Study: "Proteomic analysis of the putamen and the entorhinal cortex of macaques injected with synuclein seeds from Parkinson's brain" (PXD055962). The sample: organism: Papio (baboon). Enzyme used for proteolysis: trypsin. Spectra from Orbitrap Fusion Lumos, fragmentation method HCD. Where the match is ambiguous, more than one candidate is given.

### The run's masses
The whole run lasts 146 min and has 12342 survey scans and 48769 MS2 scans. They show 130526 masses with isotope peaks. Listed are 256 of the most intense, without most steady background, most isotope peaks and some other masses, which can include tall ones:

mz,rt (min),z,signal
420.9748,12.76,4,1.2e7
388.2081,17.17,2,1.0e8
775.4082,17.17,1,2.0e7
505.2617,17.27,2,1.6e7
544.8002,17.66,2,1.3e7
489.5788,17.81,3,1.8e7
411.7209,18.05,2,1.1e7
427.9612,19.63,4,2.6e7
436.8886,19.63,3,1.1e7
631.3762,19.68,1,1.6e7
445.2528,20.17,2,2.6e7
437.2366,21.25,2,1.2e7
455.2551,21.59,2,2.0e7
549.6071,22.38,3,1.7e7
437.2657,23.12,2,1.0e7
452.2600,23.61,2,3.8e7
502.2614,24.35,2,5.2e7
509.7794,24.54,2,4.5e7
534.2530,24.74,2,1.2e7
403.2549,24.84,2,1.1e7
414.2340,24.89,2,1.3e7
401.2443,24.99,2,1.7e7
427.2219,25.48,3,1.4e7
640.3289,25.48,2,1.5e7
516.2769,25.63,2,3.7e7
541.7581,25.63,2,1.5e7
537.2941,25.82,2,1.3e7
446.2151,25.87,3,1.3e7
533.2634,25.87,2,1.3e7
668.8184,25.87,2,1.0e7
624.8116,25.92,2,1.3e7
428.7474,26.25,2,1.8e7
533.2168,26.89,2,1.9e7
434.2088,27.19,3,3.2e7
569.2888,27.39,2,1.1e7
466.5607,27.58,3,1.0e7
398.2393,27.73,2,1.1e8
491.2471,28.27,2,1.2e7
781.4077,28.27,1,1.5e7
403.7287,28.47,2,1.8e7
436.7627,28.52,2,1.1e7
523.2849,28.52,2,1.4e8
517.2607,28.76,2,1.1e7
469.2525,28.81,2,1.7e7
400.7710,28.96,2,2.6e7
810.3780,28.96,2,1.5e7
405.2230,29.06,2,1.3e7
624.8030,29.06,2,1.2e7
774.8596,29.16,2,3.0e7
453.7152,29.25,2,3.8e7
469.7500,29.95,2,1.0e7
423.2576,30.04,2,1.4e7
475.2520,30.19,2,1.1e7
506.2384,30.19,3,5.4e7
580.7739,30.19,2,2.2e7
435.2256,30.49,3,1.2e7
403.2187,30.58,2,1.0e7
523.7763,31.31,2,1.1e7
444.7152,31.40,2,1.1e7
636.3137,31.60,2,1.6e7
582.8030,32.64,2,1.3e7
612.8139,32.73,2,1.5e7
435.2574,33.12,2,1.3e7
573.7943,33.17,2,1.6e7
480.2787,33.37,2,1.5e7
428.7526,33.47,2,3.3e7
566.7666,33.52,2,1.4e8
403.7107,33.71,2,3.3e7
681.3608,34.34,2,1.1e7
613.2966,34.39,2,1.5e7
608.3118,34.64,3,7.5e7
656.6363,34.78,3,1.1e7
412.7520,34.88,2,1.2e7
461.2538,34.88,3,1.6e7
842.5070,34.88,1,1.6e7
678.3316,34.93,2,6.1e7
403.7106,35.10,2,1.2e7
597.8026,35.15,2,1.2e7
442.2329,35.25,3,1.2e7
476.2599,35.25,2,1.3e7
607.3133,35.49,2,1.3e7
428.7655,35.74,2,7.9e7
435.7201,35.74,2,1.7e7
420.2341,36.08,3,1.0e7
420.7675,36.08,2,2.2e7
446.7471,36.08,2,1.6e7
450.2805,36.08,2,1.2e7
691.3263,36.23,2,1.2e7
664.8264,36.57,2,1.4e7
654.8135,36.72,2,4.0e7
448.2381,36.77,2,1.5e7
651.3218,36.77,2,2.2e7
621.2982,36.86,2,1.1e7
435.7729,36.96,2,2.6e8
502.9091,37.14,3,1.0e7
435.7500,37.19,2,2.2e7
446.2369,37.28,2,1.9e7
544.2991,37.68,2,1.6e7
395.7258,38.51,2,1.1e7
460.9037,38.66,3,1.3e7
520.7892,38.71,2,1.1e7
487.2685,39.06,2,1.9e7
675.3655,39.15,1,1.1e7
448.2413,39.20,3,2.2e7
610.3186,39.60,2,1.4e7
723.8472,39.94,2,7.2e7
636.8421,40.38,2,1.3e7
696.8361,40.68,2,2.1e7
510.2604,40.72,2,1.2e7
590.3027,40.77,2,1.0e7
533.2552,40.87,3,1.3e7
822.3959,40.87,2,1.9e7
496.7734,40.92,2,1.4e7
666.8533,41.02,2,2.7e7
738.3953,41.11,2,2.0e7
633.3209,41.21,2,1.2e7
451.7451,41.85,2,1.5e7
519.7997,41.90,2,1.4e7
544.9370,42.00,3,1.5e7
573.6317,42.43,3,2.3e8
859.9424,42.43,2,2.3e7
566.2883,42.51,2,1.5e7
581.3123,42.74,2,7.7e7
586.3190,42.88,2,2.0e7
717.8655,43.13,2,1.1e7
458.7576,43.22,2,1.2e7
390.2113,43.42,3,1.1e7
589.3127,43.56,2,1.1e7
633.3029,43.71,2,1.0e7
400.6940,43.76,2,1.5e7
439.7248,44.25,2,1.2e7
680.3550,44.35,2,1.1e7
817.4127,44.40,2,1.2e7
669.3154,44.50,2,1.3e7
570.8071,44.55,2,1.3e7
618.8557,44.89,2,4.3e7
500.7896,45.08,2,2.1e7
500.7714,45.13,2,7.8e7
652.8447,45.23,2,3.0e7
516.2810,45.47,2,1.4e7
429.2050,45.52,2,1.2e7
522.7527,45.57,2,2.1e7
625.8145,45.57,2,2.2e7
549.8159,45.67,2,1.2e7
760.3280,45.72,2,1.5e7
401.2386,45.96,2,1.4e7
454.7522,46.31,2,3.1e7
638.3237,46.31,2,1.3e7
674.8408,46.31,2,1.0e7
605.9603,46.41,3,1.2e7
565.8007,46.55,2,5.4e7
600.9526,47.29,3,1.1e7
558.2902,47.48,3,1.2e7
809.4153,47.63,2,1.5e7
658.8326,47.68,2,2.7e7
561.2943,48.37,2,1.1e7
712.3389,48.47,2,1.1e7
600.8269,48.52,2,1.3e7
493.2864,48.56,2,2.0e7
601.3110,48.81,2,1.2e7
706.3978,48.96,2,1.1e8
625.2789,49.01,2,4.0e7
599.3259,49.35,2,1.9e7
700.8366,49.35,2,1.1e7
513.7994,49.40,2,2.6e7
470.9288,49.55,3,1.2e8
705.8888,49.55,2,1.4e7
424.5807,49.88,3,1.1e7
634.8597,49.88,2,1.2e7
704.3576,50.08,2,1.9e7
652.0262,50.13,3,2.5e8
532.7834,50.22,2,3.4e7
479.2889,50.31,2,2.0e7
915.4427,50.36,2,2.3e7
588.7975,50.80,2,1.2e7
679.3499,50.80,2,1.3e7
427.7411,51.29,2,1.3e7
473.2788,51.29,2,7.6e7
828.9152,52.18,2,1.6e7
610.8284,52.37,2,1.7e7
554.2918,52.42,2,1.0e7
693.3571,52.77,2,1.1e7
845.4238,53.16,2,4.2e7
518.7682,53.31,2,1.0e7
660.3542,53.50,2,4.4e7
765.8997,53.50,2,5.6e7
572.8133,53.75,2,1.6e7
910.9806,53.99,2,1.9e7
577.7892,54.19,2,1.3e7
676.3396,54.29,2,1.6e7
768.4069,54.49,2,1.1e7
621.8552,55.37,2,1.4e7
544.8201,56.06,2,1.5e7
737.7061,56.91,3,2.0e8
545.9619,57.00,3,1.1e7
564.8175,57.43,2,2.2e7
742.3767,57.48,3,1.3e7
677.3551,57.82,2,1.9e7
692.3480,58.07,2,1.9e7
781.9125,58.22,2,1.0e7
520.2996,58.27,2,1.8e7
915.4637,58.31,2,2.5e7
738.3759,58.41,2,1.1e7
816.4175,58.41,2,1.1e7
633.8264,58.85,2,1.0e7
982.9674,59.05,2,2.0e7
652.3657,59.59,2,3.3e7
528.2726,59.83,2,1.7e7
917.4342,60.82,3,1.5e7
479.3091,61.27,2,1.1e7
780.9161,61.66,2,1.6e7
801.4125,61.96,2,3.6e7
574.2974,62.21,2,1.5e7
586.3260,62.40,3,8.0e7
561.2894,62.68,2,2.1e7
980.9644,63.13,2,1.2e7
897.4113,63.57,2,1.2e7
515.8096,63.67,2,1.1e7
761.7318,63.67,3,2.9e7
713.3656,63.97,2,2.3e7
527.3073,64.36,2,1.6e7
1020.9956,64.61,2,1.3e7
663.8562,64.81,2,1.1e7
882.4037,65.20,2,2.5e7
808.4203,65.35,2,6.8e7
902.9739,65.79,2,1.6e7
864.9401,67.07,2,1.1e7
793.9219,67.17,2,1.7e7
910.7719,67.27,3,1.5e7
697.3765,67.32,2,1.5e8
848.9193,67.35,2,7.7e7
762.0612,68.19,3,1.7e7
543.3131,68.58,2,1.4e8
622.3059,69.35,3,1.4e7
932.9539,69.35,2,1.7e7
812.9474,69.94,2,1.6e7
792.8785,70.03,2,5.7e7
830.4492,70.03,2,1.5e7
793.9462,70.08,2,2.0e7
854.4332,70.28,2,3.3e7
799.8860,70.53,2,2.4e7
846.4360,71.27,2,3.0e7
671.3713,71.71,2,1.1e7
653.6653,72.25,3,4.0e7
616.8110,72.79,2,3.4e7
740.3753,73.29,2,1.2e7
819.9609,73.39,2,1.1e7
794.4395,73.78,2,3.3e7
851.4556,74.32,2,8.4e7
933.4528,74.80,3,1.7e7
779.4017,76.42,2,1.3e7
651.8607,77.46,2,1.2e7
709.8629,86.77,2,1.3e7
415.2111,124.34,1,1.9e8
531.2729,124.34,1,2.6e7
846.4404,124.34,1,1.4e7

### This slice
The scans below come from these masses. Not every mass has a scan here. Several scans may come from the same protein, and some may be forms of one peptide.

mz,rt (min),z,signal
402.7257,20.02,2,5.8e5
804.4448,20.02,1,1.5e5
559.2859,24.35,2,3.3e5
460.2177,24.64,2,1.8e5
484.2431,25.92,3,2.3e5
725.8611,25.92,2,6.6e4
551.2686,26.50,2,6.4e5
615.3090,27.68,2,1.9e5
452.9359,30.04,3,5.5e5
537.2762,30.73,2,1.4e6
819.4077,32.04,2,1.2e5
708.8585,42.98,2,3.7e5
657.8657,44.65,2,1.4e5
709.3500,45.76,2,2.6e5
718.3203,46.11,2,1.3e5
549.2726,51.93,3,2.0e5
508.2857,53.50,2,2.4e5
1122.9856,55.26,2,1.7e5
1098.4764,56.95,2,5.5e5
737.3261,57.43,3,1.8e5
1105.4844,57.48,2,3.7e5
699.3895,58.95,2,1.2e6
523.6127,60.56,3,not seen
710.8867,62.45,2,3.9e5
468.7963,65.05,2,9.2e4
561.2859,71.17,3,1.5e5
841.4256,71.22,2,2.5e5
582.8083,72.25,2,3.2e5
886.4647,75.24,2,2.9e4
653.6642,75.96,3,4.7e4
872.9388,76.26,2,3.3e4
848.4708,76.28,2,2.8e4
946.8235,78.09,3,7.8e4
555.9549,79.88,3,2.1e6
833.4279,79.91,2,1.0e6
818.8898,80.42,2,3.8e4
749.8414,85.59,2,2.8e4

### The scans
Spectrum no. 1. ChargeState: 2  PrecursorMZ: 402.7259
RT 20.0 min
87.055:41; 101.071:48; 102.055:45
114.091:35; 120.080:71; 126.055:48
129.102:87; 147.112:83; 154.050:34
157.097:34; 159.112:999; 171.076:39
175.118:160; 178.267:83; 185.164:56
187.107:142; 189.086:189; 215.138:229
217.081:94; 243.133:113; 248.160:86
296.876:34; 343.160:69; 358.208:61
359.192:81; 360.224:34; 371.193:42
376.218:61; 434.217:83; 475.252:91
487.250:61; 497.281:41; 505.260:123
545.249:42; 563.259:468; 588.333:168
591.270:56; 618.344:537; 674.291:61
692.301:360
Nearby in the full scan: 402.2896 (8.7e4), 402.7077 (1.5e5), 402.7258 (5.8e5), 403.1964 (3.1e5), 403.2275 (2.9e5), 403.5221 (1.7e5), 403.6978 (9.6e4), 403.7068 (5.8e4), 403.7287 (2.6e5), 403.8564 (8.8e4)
Peptide candidates:
#1 SVLEQTK	0.99
Protein: Heat shock 70 kDa protein 4 (HSPA4, A0A2I3MR44, Papio anubis)
Assigned peaks: y1+ 147.112; y2+ 248.160; y3+ 376.218; y4+ 505.260; y5+ 618.344; b2+ 187.107; y1-H2O+ 129.102; y3-H2O+ 358.208; y3-NH3+ 359.192; y4-H2O+ 487.250; a2+ 159.112; int LE-CO 215.138; int LE 243.133; int LEQ 371.193; imm Q 101.071; imm E 102.055

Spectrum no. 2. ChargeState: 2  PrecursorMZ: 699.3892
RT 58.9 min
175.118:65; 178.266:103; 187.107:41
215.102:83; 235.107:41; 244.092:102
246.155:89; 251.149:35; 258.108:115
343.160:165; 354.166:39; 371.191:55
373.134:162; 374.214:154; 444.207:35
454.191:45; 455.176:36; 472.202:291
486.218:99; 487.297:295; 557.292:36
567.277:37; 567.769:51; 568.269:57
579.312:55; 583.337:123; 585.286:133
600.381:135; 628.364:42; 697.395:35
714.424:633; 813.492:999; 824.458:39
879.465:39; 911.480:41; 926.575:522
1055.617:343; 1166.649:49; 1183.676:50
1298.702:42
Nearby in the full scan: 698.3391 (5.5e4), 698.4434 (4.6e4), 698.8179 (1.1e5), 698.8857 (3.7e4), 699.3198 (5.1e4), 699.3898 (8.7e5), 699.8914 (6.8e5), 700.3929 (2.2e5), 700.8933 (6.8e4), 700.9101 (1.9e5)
Peptide candidates:
#1 VDQEIVNIIQAR	0.99
Protein: NADH dehydrogenase [ubiquinone] 1 beta subcomplex subunit 10 (NDUFB10, A0A096NKY8, Papio anubis)
Assigned peaks: y1+ 175.118; y2+ 246.155; y3+ 374.214; y4+ 487.297; y5+ 600.381; y6+ 714.424; y7+ 813.492; y8+ 926.575; y9+ 1055.617; y10+ 1183.676; y11+ 1298.702; b2+ 215.102; b3+ 343.160; b4+ 472.202; b5+ 585.286; b8+ 911.480; y6-NH3+ 697.395; y10-NH3+ 1166.649; y10-H2O++ 583.337; b4-H2O+ 454.191; b4-NH3+ 455.176; b5-H2O+ 567.277; a2+ 187.107; a4+ 444.207; a5+ 557.292; int DQ 244.092; int QE 258.108; int QEI 371.191; int DQE 373.134; int DQEI 486.218

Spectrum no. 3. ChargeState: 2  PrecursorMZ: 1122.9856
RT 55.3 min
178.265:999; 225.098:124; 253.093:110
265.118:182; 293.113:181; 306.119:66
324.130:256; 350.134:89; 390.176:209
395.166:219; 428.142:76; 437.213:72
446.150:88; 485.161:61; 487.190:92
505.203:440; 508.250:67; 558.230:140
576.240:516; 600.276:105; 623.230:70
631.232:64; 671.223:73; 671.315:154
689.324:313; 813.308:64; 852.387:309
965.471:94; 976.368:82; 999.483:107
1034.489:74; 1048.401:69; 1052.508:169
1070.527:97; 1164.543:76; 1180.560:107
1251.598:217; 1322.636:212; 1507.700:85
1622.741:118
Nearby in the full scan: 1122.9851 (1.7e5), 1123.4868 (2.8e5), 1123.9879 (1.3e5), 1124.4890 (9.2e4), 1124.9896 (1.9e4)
Peptide candidates:
#1 YEGSGEDGGAAAQSLYIAN(+0.98)HAY	0.98
Protein: Fructose-bisphosphate aldolase (ALDOC, A0A096P398, Papio anubis)
Assigned peaks: y3+ 390.176; y4+ 505.203; y5+ 576.240; y6+ 689.324; y7+ 852.387; y8+ 965.471; y9+ 1052.508; y10+ 1180.560; y11+ 1251.598; y12+ 1322.636; y16+ 1622.741; b2+ 293.113; b3+ 350.134; b6+ 623.230; y4-H2O+ 487.190; y9-H2O+ 1034.489; b11-H2O+ 976.368; a2+ 265.118; int N(+0.98)H-CO 225.098; int N(+0.98)H 253.093; int AN(+0.98)H 324.130; int AN(+0.98)HA 395.166; int IAN(+0.98)H 437.213

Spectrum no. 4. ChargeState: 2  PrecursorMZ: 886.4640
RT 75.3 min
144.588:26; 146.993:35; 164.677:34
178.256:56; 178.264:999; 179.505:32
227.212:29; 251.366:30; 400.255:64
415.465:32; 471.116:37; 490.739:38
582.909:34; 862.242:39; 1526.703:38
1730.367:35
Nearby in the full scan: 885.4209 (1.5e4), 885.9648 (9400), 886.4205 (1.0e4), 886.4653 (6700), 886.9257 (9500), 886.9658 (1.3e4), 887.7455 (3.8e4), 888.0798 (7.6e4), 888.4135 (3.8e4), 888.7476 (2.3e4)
Peptide candidates:
#1 MDSAVQASLSLPATPVGK	0.50
Protein: Nuclear distribution protein nudE-like 1 (NDEL1, A0A2I3LFP9, Papio anubis), if the peptide is right
Assigned peaks: y4+ 400.255

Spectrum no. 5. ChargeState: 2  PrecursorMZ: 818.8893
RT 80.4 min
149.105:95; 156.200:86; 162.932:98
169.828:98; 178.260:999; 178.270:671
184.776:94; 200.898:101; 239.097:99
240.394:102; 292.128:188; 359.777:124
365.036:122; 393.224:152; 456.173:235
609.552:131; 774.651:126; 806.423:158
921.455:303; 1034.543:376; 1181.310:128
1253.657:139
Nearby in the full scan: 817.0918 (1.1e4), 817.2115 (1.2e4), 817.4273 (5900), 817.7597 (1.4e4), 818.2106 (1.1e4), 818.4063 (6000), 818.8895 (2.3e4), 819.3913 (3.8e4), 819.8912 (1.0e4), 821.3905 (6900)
Peptide candidates:
#1 (-17.03)-QQTDFLDIYHAFR	0.90
Protein: LETM1 domain containing 1 (LETMD1, A0A096N7Q4, Papio anubis)
Assigned peaks: y3+ 393.224; y6+ 806.423; y7+ 921.455; y8+ 1034.543; b4+ 456.173

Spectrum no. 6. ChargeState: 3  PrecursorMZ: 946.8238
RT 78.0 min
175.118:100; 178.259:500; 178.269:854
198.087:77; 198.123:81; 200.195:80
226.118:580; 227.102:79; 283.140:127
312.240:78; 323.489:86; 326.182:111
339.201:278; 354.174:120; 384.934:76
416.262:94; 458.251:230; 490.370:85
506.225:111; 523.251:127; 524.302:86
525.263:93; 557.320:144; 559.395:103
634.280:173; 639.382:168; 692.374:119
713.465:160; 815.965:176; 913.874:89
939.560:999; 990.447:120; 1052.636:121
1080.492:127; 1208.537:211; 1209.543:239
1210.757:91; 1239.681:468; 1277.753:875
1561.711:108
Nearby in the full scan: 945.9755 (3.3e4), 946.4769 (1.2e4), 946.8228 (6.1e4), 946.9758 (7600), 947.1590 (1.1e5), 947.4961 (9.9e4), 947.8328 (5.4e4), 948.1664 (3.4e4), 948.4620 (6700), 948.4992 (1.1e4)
Peptide candidates:
#1 EPEPAQLN(+0.98)GAAEPGAGAPQLPEALLLQR	0.90
Protein: Alpha-1-syntrophin (CDK5RAP1, A0A8I5N6C2, Papio anubis)
Assigned peaks: y1+ 175.118; y3+ 416.262; y6+ 713.465; y8+ 939.560; y9+ 1052.636; y11+ 1277.753; y11++ 639.382; y16++ 815.965; b2+ 227.102; b12+ 1208.537; b17+ 1561.711; b5-H2O+ 506.225; b6-H2O+ 634.280; b10-H2O+ 990.447; int PQ-CO 198.123; int PQ 226.118; int PGAG 283.140; int PQL 339.201; int GAPQ 354.174; int PEPAQ 523.251; int PEALL 524.302; int PAQLN(+0.98) 525.263; b12+ M+1 1209.543

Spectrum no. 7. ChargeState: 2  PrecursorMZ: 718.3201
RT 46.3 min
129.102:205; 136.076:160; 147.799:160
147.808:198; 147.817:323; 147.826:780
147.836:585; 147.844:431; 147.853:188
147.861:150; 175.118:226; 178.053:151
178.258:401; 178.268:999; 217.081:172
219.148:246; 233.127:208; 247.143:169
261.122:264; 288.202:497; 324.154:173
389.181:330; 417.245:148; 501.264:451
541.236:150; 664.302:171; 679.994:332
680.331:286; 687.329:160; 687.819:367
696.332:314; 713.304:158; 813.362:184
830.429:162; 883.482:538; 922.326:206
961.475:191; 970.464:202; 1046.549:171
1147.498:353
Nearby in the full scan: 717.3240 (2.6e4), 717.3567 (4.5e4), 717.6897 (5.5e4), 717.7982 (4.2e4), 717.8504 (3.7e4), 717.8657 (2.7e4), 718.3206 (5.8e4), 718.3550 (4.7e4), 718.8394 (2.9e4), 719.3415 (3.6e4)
Peptide candidates:
#1 SEEEMAEEAAALR	0.90
Protein: Bis(5'-adenosyl)-triphosphatase (FHIT, A0A096MQ24, Papio anubis)
Assigned peaks: y1+ 175.118; y2+ 288.202; y8+ 830.429; y9+ 961.475; b2+ 217.081

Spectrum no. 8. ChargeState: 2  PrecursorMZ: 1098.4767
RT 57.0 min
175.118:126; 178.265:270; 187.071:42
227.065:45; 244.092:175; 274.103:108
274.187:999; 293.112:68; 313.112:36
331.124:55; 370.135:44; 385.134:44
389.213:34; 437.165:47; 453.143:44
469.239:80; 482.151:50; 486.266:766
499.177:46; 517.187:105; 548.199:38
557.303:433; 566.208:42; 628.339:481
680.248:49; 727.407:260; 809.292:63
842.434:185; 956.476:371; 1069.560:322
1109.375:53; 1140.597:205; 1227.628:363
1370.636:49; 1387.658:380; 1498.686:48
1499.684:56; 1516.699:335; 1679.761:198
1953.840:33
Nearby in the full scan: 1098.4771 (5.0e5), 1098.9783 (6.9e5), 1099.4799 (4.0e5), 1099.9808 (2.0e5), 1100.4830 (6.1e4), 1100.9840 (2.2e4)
Peptide candidates:
#1 DQSGEYEC(+57.02)SALNDVAAPDVR	0.99
Protein: Opioid binding protein/cell adhesion molecule like (OPCML, A0A096ND39, Papio anubis)
Assigned peaks: y1+ 175.118; y2+ 274.187; y3+ 389.213; y4+ 486.266; y5+ 557.303; y6+ 628.339; y7+ 727.407; y8+ 842.434; y9+ 956.476; y10+ 1069.560; y11+ 1140.597; y12+ 1227.628; y13+ 1387.658; y14+ 1516.699; y15+ 1679.761; b2+ 244.092; b3+ 331.124; b5+ 517.187; b6+ 680.248; b7+ 809.292; y4-NH3+ 469.239; y13-NH3+ 1370.636; y14-H2O+ 1498.686; y14-NH3+ 1499.684; b2-NH3+ 227.065; b3-H2O+ 313.112; b4-H2O+ 370.135; b5-H2O+ 499.177; b10-H2O+ 1109.375; int GE 187.071; int SGE 274.103; int EY 293.112; int SGEY 437.165; int YEC(+57.02) 453.143

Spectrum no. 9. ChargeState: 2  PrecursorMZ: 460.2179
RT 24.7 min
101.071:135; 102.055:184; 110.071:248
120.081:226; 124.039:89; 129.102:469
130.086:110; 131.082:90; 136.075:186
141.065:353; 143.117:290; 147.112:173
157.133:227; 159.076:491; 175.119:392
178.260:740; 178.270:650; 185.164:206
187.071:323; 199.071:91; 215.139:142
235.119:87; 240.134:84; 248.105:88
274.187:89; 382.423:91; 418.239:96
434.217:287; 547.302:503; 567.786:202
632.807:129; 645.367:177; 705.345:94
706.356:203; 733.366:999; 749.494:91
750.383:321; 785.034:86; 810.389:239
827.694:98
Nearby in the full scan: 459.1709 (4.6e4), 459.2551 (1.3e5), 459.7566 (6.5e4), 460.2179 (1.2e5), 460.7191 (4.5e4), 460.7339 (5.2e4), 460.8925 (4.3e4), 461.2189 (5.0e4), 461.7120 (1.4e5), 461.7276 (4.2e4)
Peptide candidates:
#1 GEGEIC(+57.02)VR	0.99
Protein: Long-chain-fatty-acid--CoA ligase (ACSL6, A0A8I5NS62, Papio anubis)
Assigned peaks: y1+ 175.119; y2+ 274.187; y3+ 434.217; y4+ 547.302; y6+ 733.366; b2+ 187.071; a2+ 159.076; imm E 102.055

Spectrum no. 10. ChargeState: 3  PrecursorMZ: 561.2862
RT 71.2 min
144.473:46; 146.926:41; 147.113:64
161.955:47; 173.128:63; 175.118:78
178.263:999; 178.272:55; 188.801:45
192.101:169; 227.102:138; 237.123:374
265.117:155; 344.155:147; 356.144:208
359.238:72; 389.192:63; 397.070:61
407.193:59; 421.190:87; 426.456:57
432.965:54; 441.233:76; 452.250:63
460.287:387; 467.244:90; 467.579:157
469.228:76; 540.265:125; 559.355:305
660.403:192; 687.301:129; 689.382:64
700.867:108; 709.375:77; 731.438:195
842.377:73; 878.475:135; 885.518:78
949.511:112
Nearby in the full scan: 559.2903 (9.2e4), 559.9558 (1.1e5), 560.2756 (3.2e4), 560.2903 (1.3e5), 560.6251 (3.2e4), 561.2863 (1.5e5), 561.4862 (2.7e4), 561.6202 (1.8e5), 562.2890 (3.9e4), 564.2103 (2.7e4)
Peptide candidates:
#1 YTPEEIAM(+15.99)ATVTALR	0.99
Protein: Fructose-bisphosphate aldolase (ALDOC, A0A096P398, Papio anubis)
Assigned peaks: y1+ 175.118; y3+ 359.238; y4+ 460.287; y5+ 559.355; y6+ 660.403; y7+ 731.438; y8+ 878.475; y9+ 949.511; y13++ 709.375; b2+ 265.117; y9-CH4SO+ 885.518; a2+ 237.123; int PE 227.102; int PEE 356.144; int PEEI 469.228; int PEEIA 540.265; int PEEIAM(+15.99) 687.301

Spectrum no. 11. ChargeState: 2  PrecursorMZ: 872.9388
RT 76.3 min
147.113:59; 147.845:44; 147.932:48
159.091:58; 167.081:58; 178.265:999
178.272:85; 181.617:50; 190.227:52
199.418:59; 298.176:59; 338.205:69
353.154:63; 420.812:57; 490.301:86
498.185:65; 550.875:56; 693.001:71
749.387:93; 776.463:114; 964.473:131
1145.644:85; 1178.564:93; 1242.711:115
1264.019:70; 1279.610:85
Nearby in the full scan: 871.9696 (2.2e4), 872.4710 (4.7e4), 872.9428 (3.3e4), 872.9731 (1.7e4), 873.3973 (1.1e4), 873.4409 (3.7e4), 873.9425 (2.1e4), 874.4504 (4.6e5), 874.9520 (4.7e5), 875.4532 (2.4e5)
Peptide candidates:
#1 (-17.03)-QLLQTDVSQGSDPFVK	0.90
Protein: Synaptotagmin-17 (SYT17, A0A096NQJ8, Papio anubis)
Assigned peaks: y1+ 147.113; y4+ 490.301; y7+ 749.387; y9+ 964.473; y11+ 1178.564; y12+ 1279.610; b3+ 338.205

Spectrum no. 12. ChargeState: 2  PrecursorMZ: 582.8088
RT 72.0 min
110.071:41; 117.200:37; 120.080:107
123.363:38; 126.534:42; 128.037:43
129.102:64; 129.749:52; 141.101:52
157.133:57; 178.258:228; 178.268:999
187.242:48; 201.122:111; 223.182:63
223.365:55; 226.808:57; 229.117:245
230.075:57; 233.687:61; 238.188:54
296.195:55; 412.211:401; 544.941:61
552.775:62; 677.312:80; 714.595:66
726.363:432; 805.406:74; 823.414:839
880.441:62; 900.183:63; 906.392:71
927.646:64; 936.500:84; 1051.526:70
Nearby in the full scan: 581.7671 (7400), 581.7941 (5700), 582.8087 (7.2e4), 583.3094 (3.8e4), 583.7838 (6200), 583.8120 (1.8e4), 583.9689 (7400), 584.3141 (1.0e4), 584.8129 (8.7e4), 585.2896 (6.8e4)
Peptide candidates:
#1 LDLPPGFMFK	0.90
Protein: Myc box-dependent-interacting protein 1 (BIN1, A0A096MWR5, Papio anubis)
Assigned peaks: y6+ 726.363; y7+ 823.414; y7++ 412.211; y8+ 936.500; y9+ 1051.526; b2+ 229.117; y1-H2O+ 129.102; a2+ 201.122; int PPGFMF 677.312; imm F 120.080

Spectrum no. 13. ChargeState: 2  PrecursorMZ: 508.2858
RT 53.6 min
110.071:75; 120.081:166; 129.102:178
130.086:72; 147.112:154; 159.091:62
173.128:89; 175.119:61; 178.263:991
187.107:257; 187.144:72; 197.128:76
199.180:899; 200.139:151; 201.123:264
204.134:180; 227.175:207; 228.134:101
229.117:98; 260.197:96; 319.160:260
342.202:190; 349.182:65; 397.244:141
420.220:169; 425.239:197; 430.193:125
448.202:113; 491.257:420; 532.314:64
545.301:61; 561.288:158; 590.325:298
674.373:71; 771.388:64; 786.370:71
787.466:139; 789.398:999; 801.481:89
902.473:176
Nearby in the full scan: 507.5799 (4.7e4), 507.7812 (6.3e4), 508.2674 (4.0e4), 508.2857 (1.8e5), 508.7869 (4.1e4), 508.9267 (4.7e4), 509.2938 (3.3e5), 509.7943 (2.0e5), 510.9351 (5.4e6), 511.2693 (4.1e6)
Peptide candidates:
#1 IIDLLEN(+0.98)GK	0.99
Protein: Glucose 1,6-bisphosphate synthase (PGM2L1, A0A096MUB3, Papio anubis)
Assigned peaks: y1+ 147.112; y2+ 204.134; y3+ 319.160; y4+ 448.202; y5+ 561.288; y6+ 674.373; y7+ 789.398; y8+ 902.473; b2+ 227.175; b3+ 342.202; y1-H2O+ 129.102; y1-NH3+ 130.086; y2-NH3+ 187.107; y4-H2O+ 430.193; y7-H2O+ 771.388; a2+ 199.180; int ID-CO 201.123; int ID 229.117

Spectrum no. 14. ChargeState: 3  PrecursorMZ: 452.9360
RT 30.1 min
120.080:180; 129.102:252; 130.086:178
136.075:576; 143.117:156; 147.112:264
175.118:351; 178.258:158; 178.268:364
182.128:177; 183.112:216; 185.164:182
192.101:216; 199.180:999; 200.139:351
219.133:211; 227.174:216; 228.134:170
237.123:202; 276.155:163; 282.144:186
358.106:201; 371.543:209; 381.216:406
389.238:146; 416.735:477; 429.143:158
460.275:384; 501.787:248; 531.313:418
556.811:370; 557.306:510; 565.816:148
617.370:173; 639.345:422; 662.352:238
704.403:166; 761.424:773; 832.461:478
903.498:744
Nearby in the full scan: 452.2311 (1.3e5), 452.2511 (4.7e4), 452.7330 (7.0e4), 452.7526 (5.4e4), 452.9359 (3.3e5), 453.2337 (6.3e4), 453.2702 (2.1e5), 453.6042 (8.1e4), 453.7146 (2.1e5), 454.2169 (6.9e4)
Peptide candidates:
#1 LIQVAAGSSNLKR	0.99
Protein: aldehyde dehydrogenase (NAD(+)) (ALDH2, A0A096N8X2, Papio anubis)
Assigned peaks: y1+ 175.118; y5+ 617.370; y6+ 704.403; y7+ 761.424; y7++ 381.216; y8+ 832.461; y8++ 416.735; y9+ 903.498; y10++ 501.787; y11++ 565.816; b2+ 227.174; y3-NH3++ 200.139; y11-H2O++ 556.811; y11-NH3++ 557.306; a2+ 199.180; int QV 228.134
Another precursor seems to contribute: EDMAALEK [z=2] - y1+ 147.112; y2+ 276.155; y3+ 389.238; y4+ 460.275; y5+ 531.313; y6+ 662.352

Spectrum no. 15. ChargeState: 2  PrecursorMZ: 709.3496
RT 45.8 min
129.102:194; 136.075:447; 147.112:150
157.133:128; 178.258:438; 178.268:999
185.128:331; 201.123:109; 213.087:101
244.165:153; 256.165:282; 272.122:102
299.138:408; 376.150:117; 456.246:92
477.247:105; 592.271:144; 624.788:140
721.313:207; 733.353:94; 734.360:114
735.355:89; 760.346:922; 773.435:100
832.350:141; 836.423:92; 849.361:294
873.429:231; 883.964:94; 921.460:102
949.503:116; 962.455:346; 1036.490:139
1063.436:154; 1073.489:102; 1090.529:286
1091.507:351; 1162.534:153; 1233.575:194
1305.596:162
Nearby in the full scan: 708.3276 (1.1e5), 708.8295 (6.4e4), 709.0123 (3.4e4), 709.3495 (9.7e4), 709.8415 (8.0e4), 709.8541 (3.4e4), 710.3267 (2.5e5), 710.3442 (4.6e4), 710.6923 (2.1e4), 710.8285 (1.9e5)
Peptide candidates:
#1 LAAAELQEN(+0.98)GSWK	0.98
Protein: Glucose 1,6-bisphosphate synthase (PGM2L1, A0A096MUB3, Papio anubis)
Assigned peaks: y1+ 147.112; y4+ 477.247; y5+ 592.271; y6+ 721.313; y8+ 962.455; y9+ 1091.507; y10+ 1162.534; y11+ 1233.575; b2+ 185.128; b3+ 256.165; b5+ 456.246; y1-H2O+ 129.102; y7-NH3+ 832.350; y9-H2O+ 1073.489; a2+ 157.133; int AAE 272.122

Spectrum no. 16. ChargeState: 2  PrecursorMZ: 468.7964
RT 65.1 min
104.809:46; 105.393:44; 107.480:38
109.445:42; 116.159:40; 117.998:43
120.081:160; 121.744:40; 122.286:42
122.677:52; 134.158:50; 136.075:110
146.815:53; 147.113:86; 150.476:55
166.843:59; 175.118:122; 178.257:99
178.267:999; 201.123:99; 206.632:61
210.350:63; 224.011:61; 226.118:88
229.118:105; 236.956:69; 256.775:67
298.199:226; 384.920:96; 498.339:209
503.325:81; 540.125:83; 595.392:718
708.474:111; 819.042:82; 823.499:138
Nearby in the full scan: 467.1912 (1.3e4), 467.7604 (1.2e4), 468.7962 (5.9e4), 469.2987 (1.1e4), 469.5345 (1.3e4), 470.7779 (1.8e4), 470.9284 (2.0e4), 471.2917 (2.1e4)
Peptide candidates:
#1 IDIPPLLR	0.99
Protein: TBC domain-containing protein kinase-like protein (TBCK, A0A096MRX2, Papio anubis)
Assigned peaks: y1+ 175.118; y4+ 498.339; y5+ 595.392; y5++ 298.199; y6+ 708.474; y7+ 823.499; b2+ 229.118; a2+ 201.123

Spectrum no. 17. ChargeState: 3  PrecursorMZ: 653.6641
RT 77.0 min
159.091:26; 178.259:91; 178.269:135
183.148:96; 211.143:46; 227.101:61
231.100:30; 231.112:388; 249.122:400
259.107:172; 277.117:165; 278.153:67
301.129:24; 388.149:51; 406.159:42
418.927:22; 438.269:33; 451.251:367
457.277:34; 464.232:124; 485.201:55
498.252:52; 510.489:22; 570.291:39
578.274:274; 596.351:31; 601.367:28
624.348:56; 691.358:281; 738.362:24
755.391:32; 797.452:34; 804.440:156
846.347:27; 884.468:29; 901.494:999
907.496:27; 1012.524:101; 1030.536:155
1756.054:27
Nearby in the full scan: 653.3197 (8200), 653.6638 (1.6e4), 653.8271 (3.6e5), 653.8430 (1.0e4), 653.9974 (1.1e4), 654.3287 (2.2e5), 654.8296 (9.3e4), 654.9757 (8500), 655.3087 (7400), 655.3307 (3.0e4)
Peptide candidates:
#1 IPM(+15.99)PVNFNEPLSM(+57.02)LQR	0.40
Protein: Oxysterol-binding protein (OSBP, A0A096NE56, Papio anubis), if the peptide is right
Assigned peaks: y5+ 691.358; y6+ 804.440; y7+ 901.494; y7++ 451.251; y8+ 1030.536; b2+ 211.143; y7-NH3+ 884.468; y8-H2O+ 1012.524; a2+ 183.148; int EP 227.101

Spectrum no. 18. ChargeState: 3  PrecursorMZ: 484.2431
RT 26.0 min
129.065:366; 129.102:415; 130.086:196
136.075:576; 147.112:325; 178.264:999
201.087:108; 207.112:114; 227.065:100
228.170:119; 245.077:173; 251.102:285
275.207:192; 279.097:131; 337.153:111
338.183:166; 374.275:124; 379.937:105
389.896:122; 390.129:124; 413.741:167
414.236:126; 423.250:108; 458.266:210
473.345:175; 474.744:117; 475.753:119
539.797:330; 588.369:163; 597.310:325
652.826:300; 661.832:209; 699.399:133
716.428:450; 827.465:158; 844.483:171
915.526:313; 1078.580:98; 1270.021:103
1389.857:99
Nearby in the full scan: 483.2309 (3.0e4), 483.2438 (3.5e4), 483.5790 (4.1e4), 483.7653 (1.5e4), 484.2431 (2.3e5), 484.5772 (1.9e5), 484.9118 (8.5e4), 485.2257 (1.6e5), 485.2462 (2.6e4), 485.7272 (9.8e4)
Peptide candidates:
#1 GAEDYAQQDVVKK	0.99
Protein: 2',3'-cyclic-nucleotide 3'-phosphodiesterase (CNP, A0A096P5R1, Papio anubis)
Assigned peaks: y1+ 147.112; y2+ 275.207; y3+ 374.275; y4+ 473.345; y5+ 588.369; y6+ 716.428; y7+ 844.483; y8+ 915.526; y8++ 458.266; y9+ 1078.580; y9++ 539.797; y10++ 597.310; y11++ 661.832; b2+ 129.065; y1-H2O+ 129.102; y1-NH3+ 130.086; y6-NH3+ 699.399; y7-NH3+ 827.465; y7-H2O++ 413.741; y7-NH3++ 414.236; y11-H2O++ 652.826; int AE 201.087; int ED-H2O 227.065; int VK 228.170; int ED 245.077; int DY-CO 251.102; int DY 279.097; imm Y 136.075

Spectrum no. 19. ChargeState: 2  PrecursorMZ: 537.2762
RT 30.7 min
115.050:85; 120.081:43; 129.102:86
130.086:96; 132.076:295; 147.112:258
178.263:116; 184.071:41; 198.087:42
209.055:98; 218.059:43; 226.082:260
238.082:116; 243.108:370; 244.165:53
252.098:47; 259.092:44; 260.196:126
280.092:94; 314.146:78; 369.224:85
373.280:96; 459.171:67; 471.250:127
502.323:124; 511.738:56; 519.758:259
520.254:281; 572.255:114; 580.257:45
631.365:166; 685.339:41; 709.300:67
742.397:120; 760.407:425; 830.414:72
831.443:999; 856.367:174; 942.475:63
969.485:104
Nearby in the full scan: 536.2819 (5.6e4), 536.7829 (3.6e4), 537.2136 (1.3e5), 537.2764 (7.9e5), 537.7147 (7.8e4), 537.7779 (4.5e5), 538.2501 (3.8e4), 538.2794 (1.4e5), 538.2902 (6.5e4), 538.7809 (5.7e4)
Peptide candidates:
#1 NQAEEELIK	0.99
Protein: Myc box-dependent-interacting protein 1 (BIN1, A0A096MWR5, Papio anubis)
Assigned peaks: y1+ 147.112; y2+ 260.196; y3+ 373.280; y4+ 502.323; y5+ 631.365; y6+ 760.407; y7+ 831.443; b2+ 243.108; b3+ 314.146; y1-H2O+ 129.102; y1-NH3+ 130.086; y6-H2O+ 742.397; y8-NH3+ 942.475; y8-H2O++ 471.250; b2-NH3+ 226.082; int EE 259.092; int AEEE 459.171

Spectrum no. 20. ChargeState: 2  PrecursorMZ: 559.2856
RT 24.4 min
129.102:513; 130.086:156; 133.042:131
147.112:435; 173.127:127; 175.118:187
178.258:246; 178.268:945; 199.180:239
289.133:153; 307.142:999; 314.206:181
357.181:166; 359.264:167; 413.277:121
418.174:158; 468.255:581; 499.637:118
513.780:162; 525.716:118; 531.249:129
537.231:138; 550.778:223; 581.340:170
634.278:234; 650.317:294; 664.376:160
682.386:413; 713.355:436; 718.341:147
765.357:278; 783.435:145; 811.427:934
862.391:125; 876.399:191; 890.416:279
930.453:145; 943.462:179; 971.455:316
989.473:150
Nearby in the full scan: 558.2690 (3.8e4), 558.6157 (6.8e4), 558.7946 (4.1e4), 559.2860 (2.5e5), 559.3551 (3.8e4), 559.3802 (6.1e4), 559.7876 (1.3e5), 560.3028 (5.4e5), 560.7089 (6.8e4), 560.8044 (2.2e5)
Peptide candidates:
#1 RVPDITEC(+57.02)K	0.99
Protein: NADH dehydrogenase [ubiquinone] 1 beta subcomplex subunit 10 (NDUFB10, A0A096NKY8, Papio anubis)
Assigned peaks: y1+ 147.112; y2+ 307.142; y4+ 537.231; y5+ 650.317; y7+ 862.391; b4+ 468.255; b5+ 581.340; b6+ 682.386; b7+ 811.427; b8+ 971.455; y1-H2O+ 129.102; y1-NH3+ 130.086; y2-H2O+ 289.133; y3-H2O+ 418.174; b6-H2O+ 664.376; a7+ 783.435; a8+ 943.462; imm C(cam) 133.042

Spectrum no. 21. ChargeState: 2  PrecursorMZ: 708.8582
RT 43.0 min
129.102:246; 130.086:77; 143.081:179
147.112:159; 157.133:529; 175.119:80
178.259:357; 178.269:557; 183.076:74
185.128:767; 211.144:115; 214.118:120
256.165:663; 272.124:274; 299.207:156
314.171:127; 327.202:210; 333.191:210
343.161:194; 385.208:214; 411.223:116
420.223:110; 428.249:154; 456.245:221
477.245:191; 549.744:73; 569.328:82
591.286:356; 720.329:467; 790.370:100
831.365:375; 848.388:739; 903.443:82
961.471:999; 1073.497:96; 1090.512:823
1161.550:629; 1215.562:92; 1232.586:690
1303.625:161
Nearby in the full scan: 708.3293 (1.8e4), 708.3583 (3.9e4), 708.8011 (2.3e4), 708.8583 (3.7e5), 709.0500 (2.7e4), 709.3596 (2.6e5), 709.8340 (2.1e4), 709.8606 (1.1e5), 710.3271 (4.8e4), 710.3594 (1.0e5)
Relative to scan 15, the neutral mass is about 0.98 Da lighter. Shared peaks include that scan's b2+, b3+, b5+, y1+ and y4+. Shifted by that mass: that scan's y5+ to 591.286, y6+ to 720.329, y8+ to 961.471, y9+ to 1090.512, y10+ to 1161.550.
Peptide candidates:
#1 LAAAELQENGSWK	0.99
Protein: Glucose 1,6-bisphosphate synthase (PGM2L1, A0A096MUB3, Papio anubis)
Assigned peaks: y1+ 147.112; y2+ 333.191; y3+ 420.223; y4+ 477.245; y5+ 591.286; y6+ 720.329; y7+ 848.388; y8+ 961.471; y9+ 1090.512; y10+ 1161.550; y11+ 1232.586; y12+ 1303.625; b2+ 185.128; b3+ 256.165; b4+ 327.202; b5+ 456.245; b6+ 569.328; y1-H2O+ 129.102; y1-NH3+ 130.086; y7-NH3+ 831.365; y9-NH3+ 1073.497; y11-NH3+ 1215.562; a2+ 157.133; a4+ 299.207; a5+ 428.249; int AA 143.081; int AAA 214.118; int AAE 272.124; int AEL 314.171; int AAAE 343.161; int AAEL 385.208

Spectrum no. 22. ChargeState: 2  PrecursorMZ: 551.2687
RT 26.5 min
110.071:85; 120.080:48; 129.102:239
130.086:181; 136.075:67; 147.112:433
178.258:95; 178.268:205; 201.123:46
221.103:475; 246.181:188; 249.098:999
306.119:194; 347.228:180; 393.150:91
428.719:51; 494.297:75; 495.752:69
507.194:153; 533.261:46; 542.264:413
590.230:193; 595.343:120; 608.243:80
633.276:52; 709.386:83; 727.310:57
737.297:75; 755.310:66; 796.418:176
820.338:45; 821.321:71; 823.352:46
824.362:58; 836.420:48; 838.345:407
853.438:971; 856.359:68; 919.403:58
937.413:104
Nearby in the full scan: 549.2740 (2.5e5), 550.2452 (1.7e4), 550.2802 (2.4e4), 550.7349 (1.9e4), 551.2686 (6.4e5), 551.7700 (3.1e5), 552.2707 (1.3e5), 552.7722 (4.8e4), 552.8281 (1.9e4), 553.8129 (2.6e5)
Peptide candidates:
#1 (-17.03)-QHGSNTFTVK	0.99
Protein: Myc box-dependent-interacting protein 1 (BIN1, A0A096MWR5, Papio anubis)
Assigned peaks: y1+ 147.112; y2+ 246.181; y3+ 347.228; y4+ 494.297; y5+ 595.343; y6+ 709.386; y7+ 796.418; y8+ 853.438; y9++ 495.752; b2+ 249.098; b3+ 306.119; b4+ 393.150; b5+ 507.194; b6+ 608.243; b7+ 755.310; b8+ 856.359; y1-H2O+ 129.102; y1-NH3+ 130.086; y8-NH3+ 836.420; b6-H2O+ 590.230; b7-H2O+ 737.297; b8-H2O+ 838.345; b9-H2O+ 937.413; a2+ 221.103; a7+ 727.310; prec-H2O++ 542.264; int TV 201.123; imm H 110.071; imm F 120.080

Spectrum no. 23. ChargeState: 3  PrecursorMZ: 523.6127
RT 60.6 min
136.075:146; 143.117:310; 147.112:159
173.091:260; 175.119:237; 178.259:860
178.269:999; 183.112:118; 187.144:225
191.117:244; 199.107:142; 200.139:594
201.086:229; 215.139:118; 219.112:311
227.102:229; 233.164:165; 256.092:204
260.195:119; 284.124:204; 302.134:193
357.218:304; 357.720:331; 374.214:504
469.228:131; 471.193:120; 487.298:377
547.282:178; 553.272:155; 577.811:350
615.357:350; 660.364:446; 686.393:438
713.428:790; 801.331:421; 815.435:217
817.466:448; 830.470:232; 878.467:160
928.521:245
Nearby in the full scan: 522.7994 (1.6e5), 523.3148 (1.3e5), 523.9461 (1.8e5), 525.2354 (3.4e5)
Peptide candidates:
#1 AETLPEIEAQLAQR	0.99
Protein: PTPRF interacting protein alpha 3 (PPFIA3, A0A0A0MW11, Papio anubis)
Assigned peaks: y1+ 175.119; y3+ 374.214; y4+ 487.298; y5+ 615.357; y6+ 686.393; y7+ 815.435; y8+ 928.521; y10++ 577.811; b2+ 201.086; b3+ 302.134; b3-H2O+ 284.124; a2+ 173.091; int PEIE 469.228

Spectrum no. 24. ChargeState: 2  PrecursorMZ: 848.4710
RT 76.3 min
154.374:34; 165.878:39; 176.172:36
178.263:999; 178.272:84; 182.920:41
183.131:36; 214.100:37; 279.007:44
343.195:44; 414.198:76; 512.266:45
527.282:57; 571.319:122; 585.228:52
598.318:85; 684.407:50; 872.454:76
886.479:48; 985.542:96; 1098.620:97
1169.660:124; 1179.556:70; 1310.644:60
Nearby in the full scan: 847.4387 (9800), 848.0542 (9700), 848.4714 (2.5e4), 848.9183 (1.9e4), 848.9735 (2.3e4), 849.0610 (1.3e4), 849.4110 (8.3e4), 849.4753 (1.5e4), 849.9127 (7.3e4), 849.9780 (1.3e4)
Peptide candidates:
#1 (+57.02)-TPSALAILDNANVLAR	0.40
Protein: Fructose-bisphosphate aldolase (ALDOC, A0A096P398, Papio anubis), if the peptide is right
Assigned peaks: y8+ 872.454; y9+ 985.542; y10+ 1098.620; y11+ 1169.660; b4+ 414.198; b5+ 527.282; b6+ 598.318; int SALA 343.195

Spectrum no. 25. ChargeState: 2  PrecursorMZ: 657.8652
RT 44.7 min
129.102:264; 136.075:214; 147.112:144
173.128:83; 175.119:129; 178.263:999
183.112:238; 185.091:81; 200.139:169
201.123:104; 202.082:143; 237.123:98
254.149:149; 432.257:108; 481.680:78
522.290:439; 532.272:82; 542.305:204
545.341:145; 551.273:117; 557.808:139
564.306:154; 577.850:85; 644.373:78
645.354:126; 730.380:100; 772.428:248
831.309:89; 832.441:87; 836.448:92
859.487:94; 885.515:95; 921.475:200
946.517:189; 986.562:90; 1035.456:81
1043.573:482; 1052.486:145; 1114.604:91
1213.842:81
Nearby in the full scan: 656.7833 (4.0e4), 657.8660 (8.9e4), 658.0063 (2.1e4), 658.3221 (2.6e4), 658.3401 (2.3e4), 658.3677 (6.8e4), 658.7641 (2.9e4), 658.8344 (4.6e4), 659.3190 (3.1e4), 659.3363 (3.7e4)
Peptide candidates:
#1 LSAPSTLLQEQK	0.99
Protein: Sorbin and SH3 domain containing 1 (SORBS1, A0A2I3M4U0, Papio anubis)
Assigned peaks: y1+ 147.112; y4+ 532.272; y5+ 645.354; y7+ 859.487; y8+ 946.517; y9+ 1043.573; y9++ 522.290; y10+ 1114.604; y10++ 557.808; b2+ 201.123; y1-H2O+ 129.102; b2-H2O+ 183.112; b3-H2O+ 254.149; a2+ 173.128

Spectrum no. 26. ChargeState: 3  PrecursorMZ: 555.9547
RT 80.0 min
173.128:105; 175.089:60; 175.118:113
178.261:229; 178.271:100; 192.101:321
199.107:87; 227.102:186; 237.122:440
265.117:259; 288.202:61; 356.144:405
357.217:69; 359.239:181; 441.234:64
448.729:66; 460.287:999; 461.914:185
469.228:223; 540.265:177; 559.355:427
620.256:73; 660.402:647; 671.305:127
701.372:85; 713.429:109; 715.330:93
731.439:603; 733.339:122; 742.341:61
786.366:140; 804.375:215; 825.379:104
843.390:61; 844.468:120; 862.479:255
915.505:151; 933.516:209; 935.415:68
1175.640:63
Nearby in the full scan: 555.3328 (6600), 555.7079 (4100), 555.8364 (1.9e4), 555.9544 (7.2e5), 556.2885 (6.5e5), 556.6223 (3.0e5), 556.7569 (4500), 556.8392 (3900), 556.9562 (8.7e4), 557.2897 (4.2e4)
Against scan 10, this peptide measures about 15.99 Da lighter. Shared peaks include that scan's b2+, y1+, y3+, y4+, y5+, y6+ and y7+. Moved by the same mass, divided by the ion's charge: that scan's y8+ to 862.479, y9+ to 933.516, y13++ to 701.372.
Peptide candidates:
#1 YTPEEIAMATVTALR	0.99
Protein: Fructose-bisphosphate aldolase (ALDOC, A0A096P398, Papio anubis)
Assigned peaks: y1+ 175.118; y2+ 288.202; y3+ 359.239; y4+ 460.287; y5+ 559.355; y6+ 660.402; y7+ 731.439; y8+ 862.479; y9+ 933.516; y11+ 1175.640; y13++ 701.372; b2+ 265.117; b5+ 620.256; b6+ 733.339; b7+ 804.375; b8+ 935.415; y7-H2O+ 713.429; y7-H2O++ 357.217; y8-H2O+ 844.468; y9-H2O+ 915.505; b6-H2O+ 715.330; b7-H2O+ 786.366; a2+ 237.122; int TP 199.107; int PE 227.102; int PEE 356.144; int PEEI 469.228; int PEEIA 540.265; int PEEIAM 671.305

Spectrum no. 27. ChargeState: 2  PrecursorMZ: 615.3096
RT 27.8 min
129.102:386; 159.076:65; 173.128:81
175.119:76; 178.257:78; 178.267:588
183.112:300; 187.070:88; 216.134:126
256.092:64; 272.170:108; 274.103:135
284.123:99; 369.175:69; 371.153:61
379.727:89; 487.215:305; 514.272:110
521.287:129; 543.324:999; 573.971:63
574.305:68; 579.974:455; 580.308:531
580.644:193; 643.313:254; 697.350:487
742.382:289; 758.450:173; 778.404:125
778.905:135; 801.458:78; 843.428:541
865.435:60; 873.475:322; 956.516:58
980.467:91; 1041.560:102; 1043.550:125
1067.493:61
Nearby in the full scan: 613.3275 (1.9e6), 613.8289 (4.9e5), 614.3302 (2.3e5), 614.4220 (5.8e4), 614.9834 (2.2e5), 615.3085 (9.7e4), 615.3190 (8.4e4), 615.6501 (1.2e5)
Peptide candidates:
#1 GESLTVENQPR	0.99
Protein: Exocyst complex component Sec8 (EXOC4, A0A8I5N4E6, Papio anubis)
Assigned peaks: y1+ 175.119; y2+ 272.170; y4+ 514.272; y5+ 643.313; y6+ 742.382; y7+ 843.428; y8+ 956.516; y9+ 1043.550; b2+ 187.070; b3+ 274.103; b3-H2O+ 256.092; b4-H2O+ 369.175; a2+ 159.076

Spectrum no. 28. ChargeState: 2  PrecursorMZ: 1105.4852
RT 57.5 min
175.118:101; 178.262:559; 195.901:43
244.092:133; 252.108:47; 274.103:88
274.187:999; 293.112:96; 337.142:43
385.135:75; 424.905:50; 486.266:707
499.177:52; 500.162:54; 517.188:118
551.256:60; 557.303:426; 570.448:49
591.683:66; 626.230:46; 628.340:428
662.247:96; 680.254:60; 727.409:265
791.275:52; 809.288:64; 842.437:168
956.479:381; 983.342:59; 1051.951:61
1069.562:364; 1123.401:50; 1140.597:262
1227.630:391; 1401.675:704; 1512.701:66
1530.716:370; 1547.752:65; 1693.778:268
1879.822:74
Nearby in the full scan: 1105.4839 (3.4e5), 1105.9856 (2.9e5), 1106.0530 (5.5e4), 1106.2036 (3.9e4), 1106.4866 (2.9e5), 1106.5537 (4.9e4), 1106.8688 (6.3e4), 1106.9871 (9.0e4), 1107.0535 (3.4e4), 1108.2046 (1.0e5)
Against scan 8, the neutral mass is about 14.02 Da heavier. Shared peaks include scan 8's y5+, y6+, y7+, y8+, y9+, y10+, y11+ and y12+. Shifted by that mass: that scan's y13+ to 1401.675, y14+ to 1530.716, y15+ to 1693.778.
Peptide candidates:
#1 DQSGEYEC(+71.04)SALNDVAAPDVR	0.90
Protein: Opioid binding protein/cell adhesion molecule like (OPCML, A0A096ND39, Papio anubis)
Assigned peaks: y1+ 175.118; y2+ 274.187; y4+ 486.266; y5+ 557.303; y6+ 628.340; y7+ 727.409; y8+ 842.437; y9+ 956.479; y10+ 1069.562; y11+ 1140.597; y12+ 1227.630; y13+ 1401.675; y14+ 1530.716; y15+ 1693.778; b2+ 244.092; b5+ 517.188; b6+ 680.254; b7+ 809.288; b8+ 983.342; y14-H2O+ 1512.701; b5-H2O+ 499.177; b5-NH3+ 500.162; b6-H2O+ 662.247; b7-H2O+ 791.275; b10-H2O+ 1123.401; int SGE 274.103; int EY 293.112

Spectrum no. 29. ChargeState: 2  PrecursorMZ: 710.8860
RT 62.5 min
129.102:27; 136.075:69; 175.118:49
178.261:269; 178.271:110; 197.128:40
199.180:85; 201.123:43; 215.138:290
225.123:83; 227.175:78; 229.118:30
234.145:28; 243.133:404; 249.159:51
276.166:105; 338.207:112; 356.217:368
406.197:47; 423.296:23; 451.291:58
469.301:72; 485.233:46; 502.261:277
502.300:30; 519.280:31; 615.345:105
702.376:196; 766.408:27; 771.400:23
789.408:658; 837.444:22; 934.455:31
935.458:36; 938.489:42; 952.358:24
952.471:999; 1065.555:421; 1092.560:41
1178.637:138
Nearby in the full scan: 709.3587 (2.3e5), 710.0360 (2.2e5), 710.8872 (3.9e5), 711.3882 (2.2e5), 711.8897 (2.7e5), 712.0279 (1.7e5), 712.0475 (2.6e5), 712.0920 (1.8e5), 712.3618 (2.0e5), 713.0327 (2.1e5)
Peptide candidates:
#1 ELLLYSSLPETR	0.99
Protein: Alpha-1-syntrophin (CDK5RAP1, A0A8I5N6C2, Papio anubis)
Assigned peaks: y1+ 175.118; y2+ 276.166; y4+ 502.261; y5+ 615.345; y6+ 702.376; y7+ 789.408; y8+ 952.471; y9+ 1065.555; y10+ 1178.637; b2+ 243.133; b3+ 356.217; b4+ 469.301; y4-NH3+ 485.233; y7-H2O+ 771.400; y8-H2O+ 934.455; b2-H2O+ 225.123; b3-H2O+ 338.207; b4-H2O+ 451.291; a2+ 215.138; int LL-CO 199.180; int SL 201.123; int LL 227.175; imm Y 136.075; y8-H2O+ M+1 935.458

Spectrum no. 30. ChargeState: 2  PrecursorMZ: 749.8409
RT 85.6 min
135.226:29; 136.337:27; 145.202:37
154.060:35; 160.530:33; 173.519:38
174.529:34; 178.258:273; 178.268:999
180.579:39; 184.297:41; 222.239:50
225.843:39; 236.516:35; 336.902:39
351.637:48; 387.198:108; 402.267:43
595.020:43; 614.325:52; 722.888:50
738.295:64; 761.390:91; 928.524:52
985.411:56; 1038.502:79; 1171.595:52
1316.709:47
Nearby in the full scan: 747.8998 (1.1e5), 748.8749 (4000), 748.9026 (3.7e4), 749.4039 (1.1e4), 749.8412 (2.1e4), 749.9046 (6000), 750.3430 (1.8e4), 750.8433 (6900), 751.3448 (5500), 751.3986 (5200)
Peptide candidates:
#1 (-17.03)-QAMFNYFQVPDR	0.90
Protein: N-acetyl-D-glucosamine kinase (NAGK, A0A096N0X7, Papio anubis)
Assigned peaks: y3+ 387.198; y5+ 614.325; y6+ 761.390; y8+ 1038.502; b6+ 738.295

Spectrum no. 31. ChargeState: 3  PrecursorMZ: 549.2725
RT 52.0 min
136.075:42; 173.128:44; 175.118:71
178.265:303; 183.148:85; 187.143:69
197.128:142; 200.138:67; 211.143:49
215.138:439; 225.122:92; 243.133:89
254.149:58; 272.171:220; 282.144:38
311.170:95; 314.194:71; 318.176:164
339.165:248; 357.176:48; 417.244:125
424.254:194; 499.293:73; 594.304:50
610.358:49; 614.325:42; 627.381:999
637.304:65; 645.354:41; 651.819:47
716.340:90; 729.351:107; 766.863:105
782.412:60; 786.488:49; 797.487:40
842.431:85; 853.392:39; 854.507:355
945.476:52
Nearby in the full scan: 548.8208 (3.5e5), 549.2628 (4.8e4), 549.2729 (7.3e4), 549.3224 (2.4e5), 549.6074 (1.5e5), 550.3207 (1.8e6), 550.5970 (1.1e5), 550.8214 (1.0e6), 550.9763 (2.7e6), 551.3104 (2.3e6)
Peptide candidates:
#1 LTEDLEYHELLDR	0.99
Protein: Oxysterol-binding protein (OSBP, A0A096NE56, Papio anubis)
Assigned peaks: y1+ 175.118; y5+ 645.354; y6+ 782.412; y7+ 945.476; y9++ 594.304; y10++ 651.819; y11++ 716.340; y12++ 766.863; b2+ 215.138; b2-H2O+ 197.128; a2+ 187.143; imm Y 136.075
Another precursor seems to contribute: ELGGIPIVGNK [z=2] - b2+ 243.133; y3+ 318.176; b4+ 357.176; y4+ 417.244; y6+ 627.381; y8+ 797.487; y9+ 854.507

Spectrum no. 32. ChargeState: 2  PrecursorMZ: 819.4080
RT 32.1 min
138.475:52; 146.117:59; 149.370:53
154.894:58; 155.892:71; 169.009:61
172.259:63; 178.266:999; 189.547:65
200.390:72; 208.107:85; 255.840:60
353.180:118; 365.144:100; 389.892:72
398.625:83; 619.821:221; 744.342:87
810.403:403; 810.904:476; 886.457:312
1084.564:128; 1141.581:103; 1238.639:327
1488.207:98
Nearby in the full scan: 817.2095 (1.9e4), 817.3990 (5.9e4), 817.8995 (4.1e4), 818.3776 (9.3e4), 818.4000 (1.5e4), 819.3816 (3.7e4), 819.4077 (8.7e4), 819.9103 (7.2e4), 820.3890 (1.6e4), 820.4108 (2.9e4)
Peptide candidates:
#1 QPSSPGPTPQNLSEAK	0.90
Protein: Alpha-1-syntrophin (CDK5RAP1, A0A8I5N6C2, Papio anubis)
Assigned peaks: y8+ 886.457; y10+ 1084.564; y11+ 1141.581; y12+ 1238.639; y12++ 619.821; b2-H2O+ 208.107; prec-H2O++ 810.403; prec-NH3++ 810.904; int PGPT 353.180

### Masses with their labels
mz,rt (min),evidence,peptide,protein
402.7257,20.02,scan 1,SVLEQTK,HSPA4
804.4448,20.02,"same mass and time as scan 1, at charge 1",SVLEQTK,HSPA4
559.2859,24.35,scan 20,RVPDITEC(+57.02)K,NDUFB10
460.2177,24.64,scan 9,GEGEIC(+57.02)VR,ACSL6
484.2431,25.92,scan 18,GAEDYAQQDVVKK,CNP
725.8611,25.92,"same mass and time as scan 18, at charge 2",GAEDYAQQDVVKK,CNP
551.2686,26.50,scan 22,(-17.03)-QHGSNTFTVK,BIN1
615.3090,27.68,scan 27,GESLTVENQPR,EXOC4
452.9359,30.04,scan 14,LIQVAAGSSNLKR,ALDH2
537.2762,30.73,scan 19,NQAEEELIK,BIN1
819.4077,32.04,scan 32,QPSSPGPTPQNLSEAK,CDK5RAP1
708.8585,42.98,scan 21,LAAAELQENGSWK,PGM2L1
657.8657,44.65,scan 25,LSAPSTLLQEQK,SORBS1
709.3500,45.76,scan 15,LAAAELQEN(+0.98)GSWK,PGM2L1
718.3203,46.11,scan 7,SEEEMAEEAAALR,FHIT
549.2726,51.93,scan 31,LTEDLEYHELLDR,OSBP
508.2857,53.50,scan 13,IIDLLEN(+0.98)GK,PGM2L1
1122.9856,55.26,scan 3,YEGSGEDGGAAAQSLYIAN(+0.98)HAY,ALDOC
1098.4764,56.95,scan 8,DQSGEYEC(+57.02)SALNDVAAPDVR,OPCML
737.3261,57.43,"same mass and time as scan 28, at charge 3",DQSGEYEC(+71.04)SALNDVAAPDVR,OPCML
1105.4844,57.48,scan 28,DQSGEYEC(+71.04)SALNDVAAPDVR,OPCML
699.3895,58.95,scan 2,VDQEIVNIIQAR,NDUFB10
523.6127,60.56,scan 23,AETLPEIEAQLAQR,PPFIA3
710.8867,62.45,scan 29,ELLLYSSLPETR,CDK5RAP1
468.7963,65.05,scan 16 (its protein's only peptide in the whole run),IDIPPLLR,TBCK (rests on one peptide)
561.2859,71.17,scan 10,YTPEEIAM(+15.99)ATVTALR,ALDOC
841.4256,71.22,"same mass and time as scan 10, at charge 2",YTPEEIAM(+15.99)ATVTALR,ALDOC
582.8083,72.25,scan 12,LDLPPGFMFK,BIN1
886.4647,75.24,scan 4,MDSAVQASLSLPATPVGK (uncertain),"NDEL1, if the peptide is right"
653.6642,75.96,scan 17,IPM(+15.99)PVNFNEPLSM(+57.02)LQR (only a guess),"OSBP, if the peptide is right"
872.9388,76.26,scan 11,(-17.03)-QLLQTDVSQGSDPFVK,SYT17
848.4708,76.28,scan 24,(+57.02)-TPSALAILDNANVLAR (only a guess),"ALDOC, if the peptide is right"
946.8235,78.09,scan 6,EPEPAQLN(+0.98)GAAEPGAGAPQLPEALLLQR,CDK5RAP1
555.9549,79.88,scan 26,YTPEEIAMATVTALR,ALDOC
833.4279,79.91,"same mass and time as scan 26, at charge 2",YTPEEIAMATVTALR,ALDOC
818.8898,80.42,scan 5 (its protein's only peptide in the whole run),(-17.03)-QQTDFLDIYHAFR,LETMD1 (rests on one peptide)
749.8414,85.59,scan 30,(-17.03)-QAMFNYFQVPDR,NAGK

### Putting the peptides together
- Scans 2 and 20: 2 peptides of NADH dehydrogenase [ubiquinone] 1 beta subcomplex subunit 10 (NDUFB10, A0A096NKY8, Papio anubis). These scans cover residues 70-78 and 98-109 of its 178 residues.
- Scans 3, 10 and 26: 2 peptides of Fructose-bisphosphate aldolase (ALDOC, A0A096P398, Papio anubis). These scans cover residues 244-258 and 343-364 of its 364 residues. Scan 24 may belong here too.
- Scans 6, 29 and 32: 3 peptides of Alpha-1-syntrophin (CDK5RAP1, A0A8I5N6C2, Papio anubis). These scans cover residues 58-85, 198-213 and 320-331 of its 508 residues.
- Scans 12, 19 and 22: 3 peptides of Myc box-dependent-interacting protein 1 (BIN1, A0A096MWR5, Papio anubis). These scans cover residues 203-211, 273-282 and 530-539 of its 608 residues.
- Scans 13, 15 and 21: 2 peptides of Glucose 1,6-bisphosphate synthase (PGM2L1, A0A096MUB3, Papio anubis). These scans cover residues 338-350 and 419-427 of its 622 residues.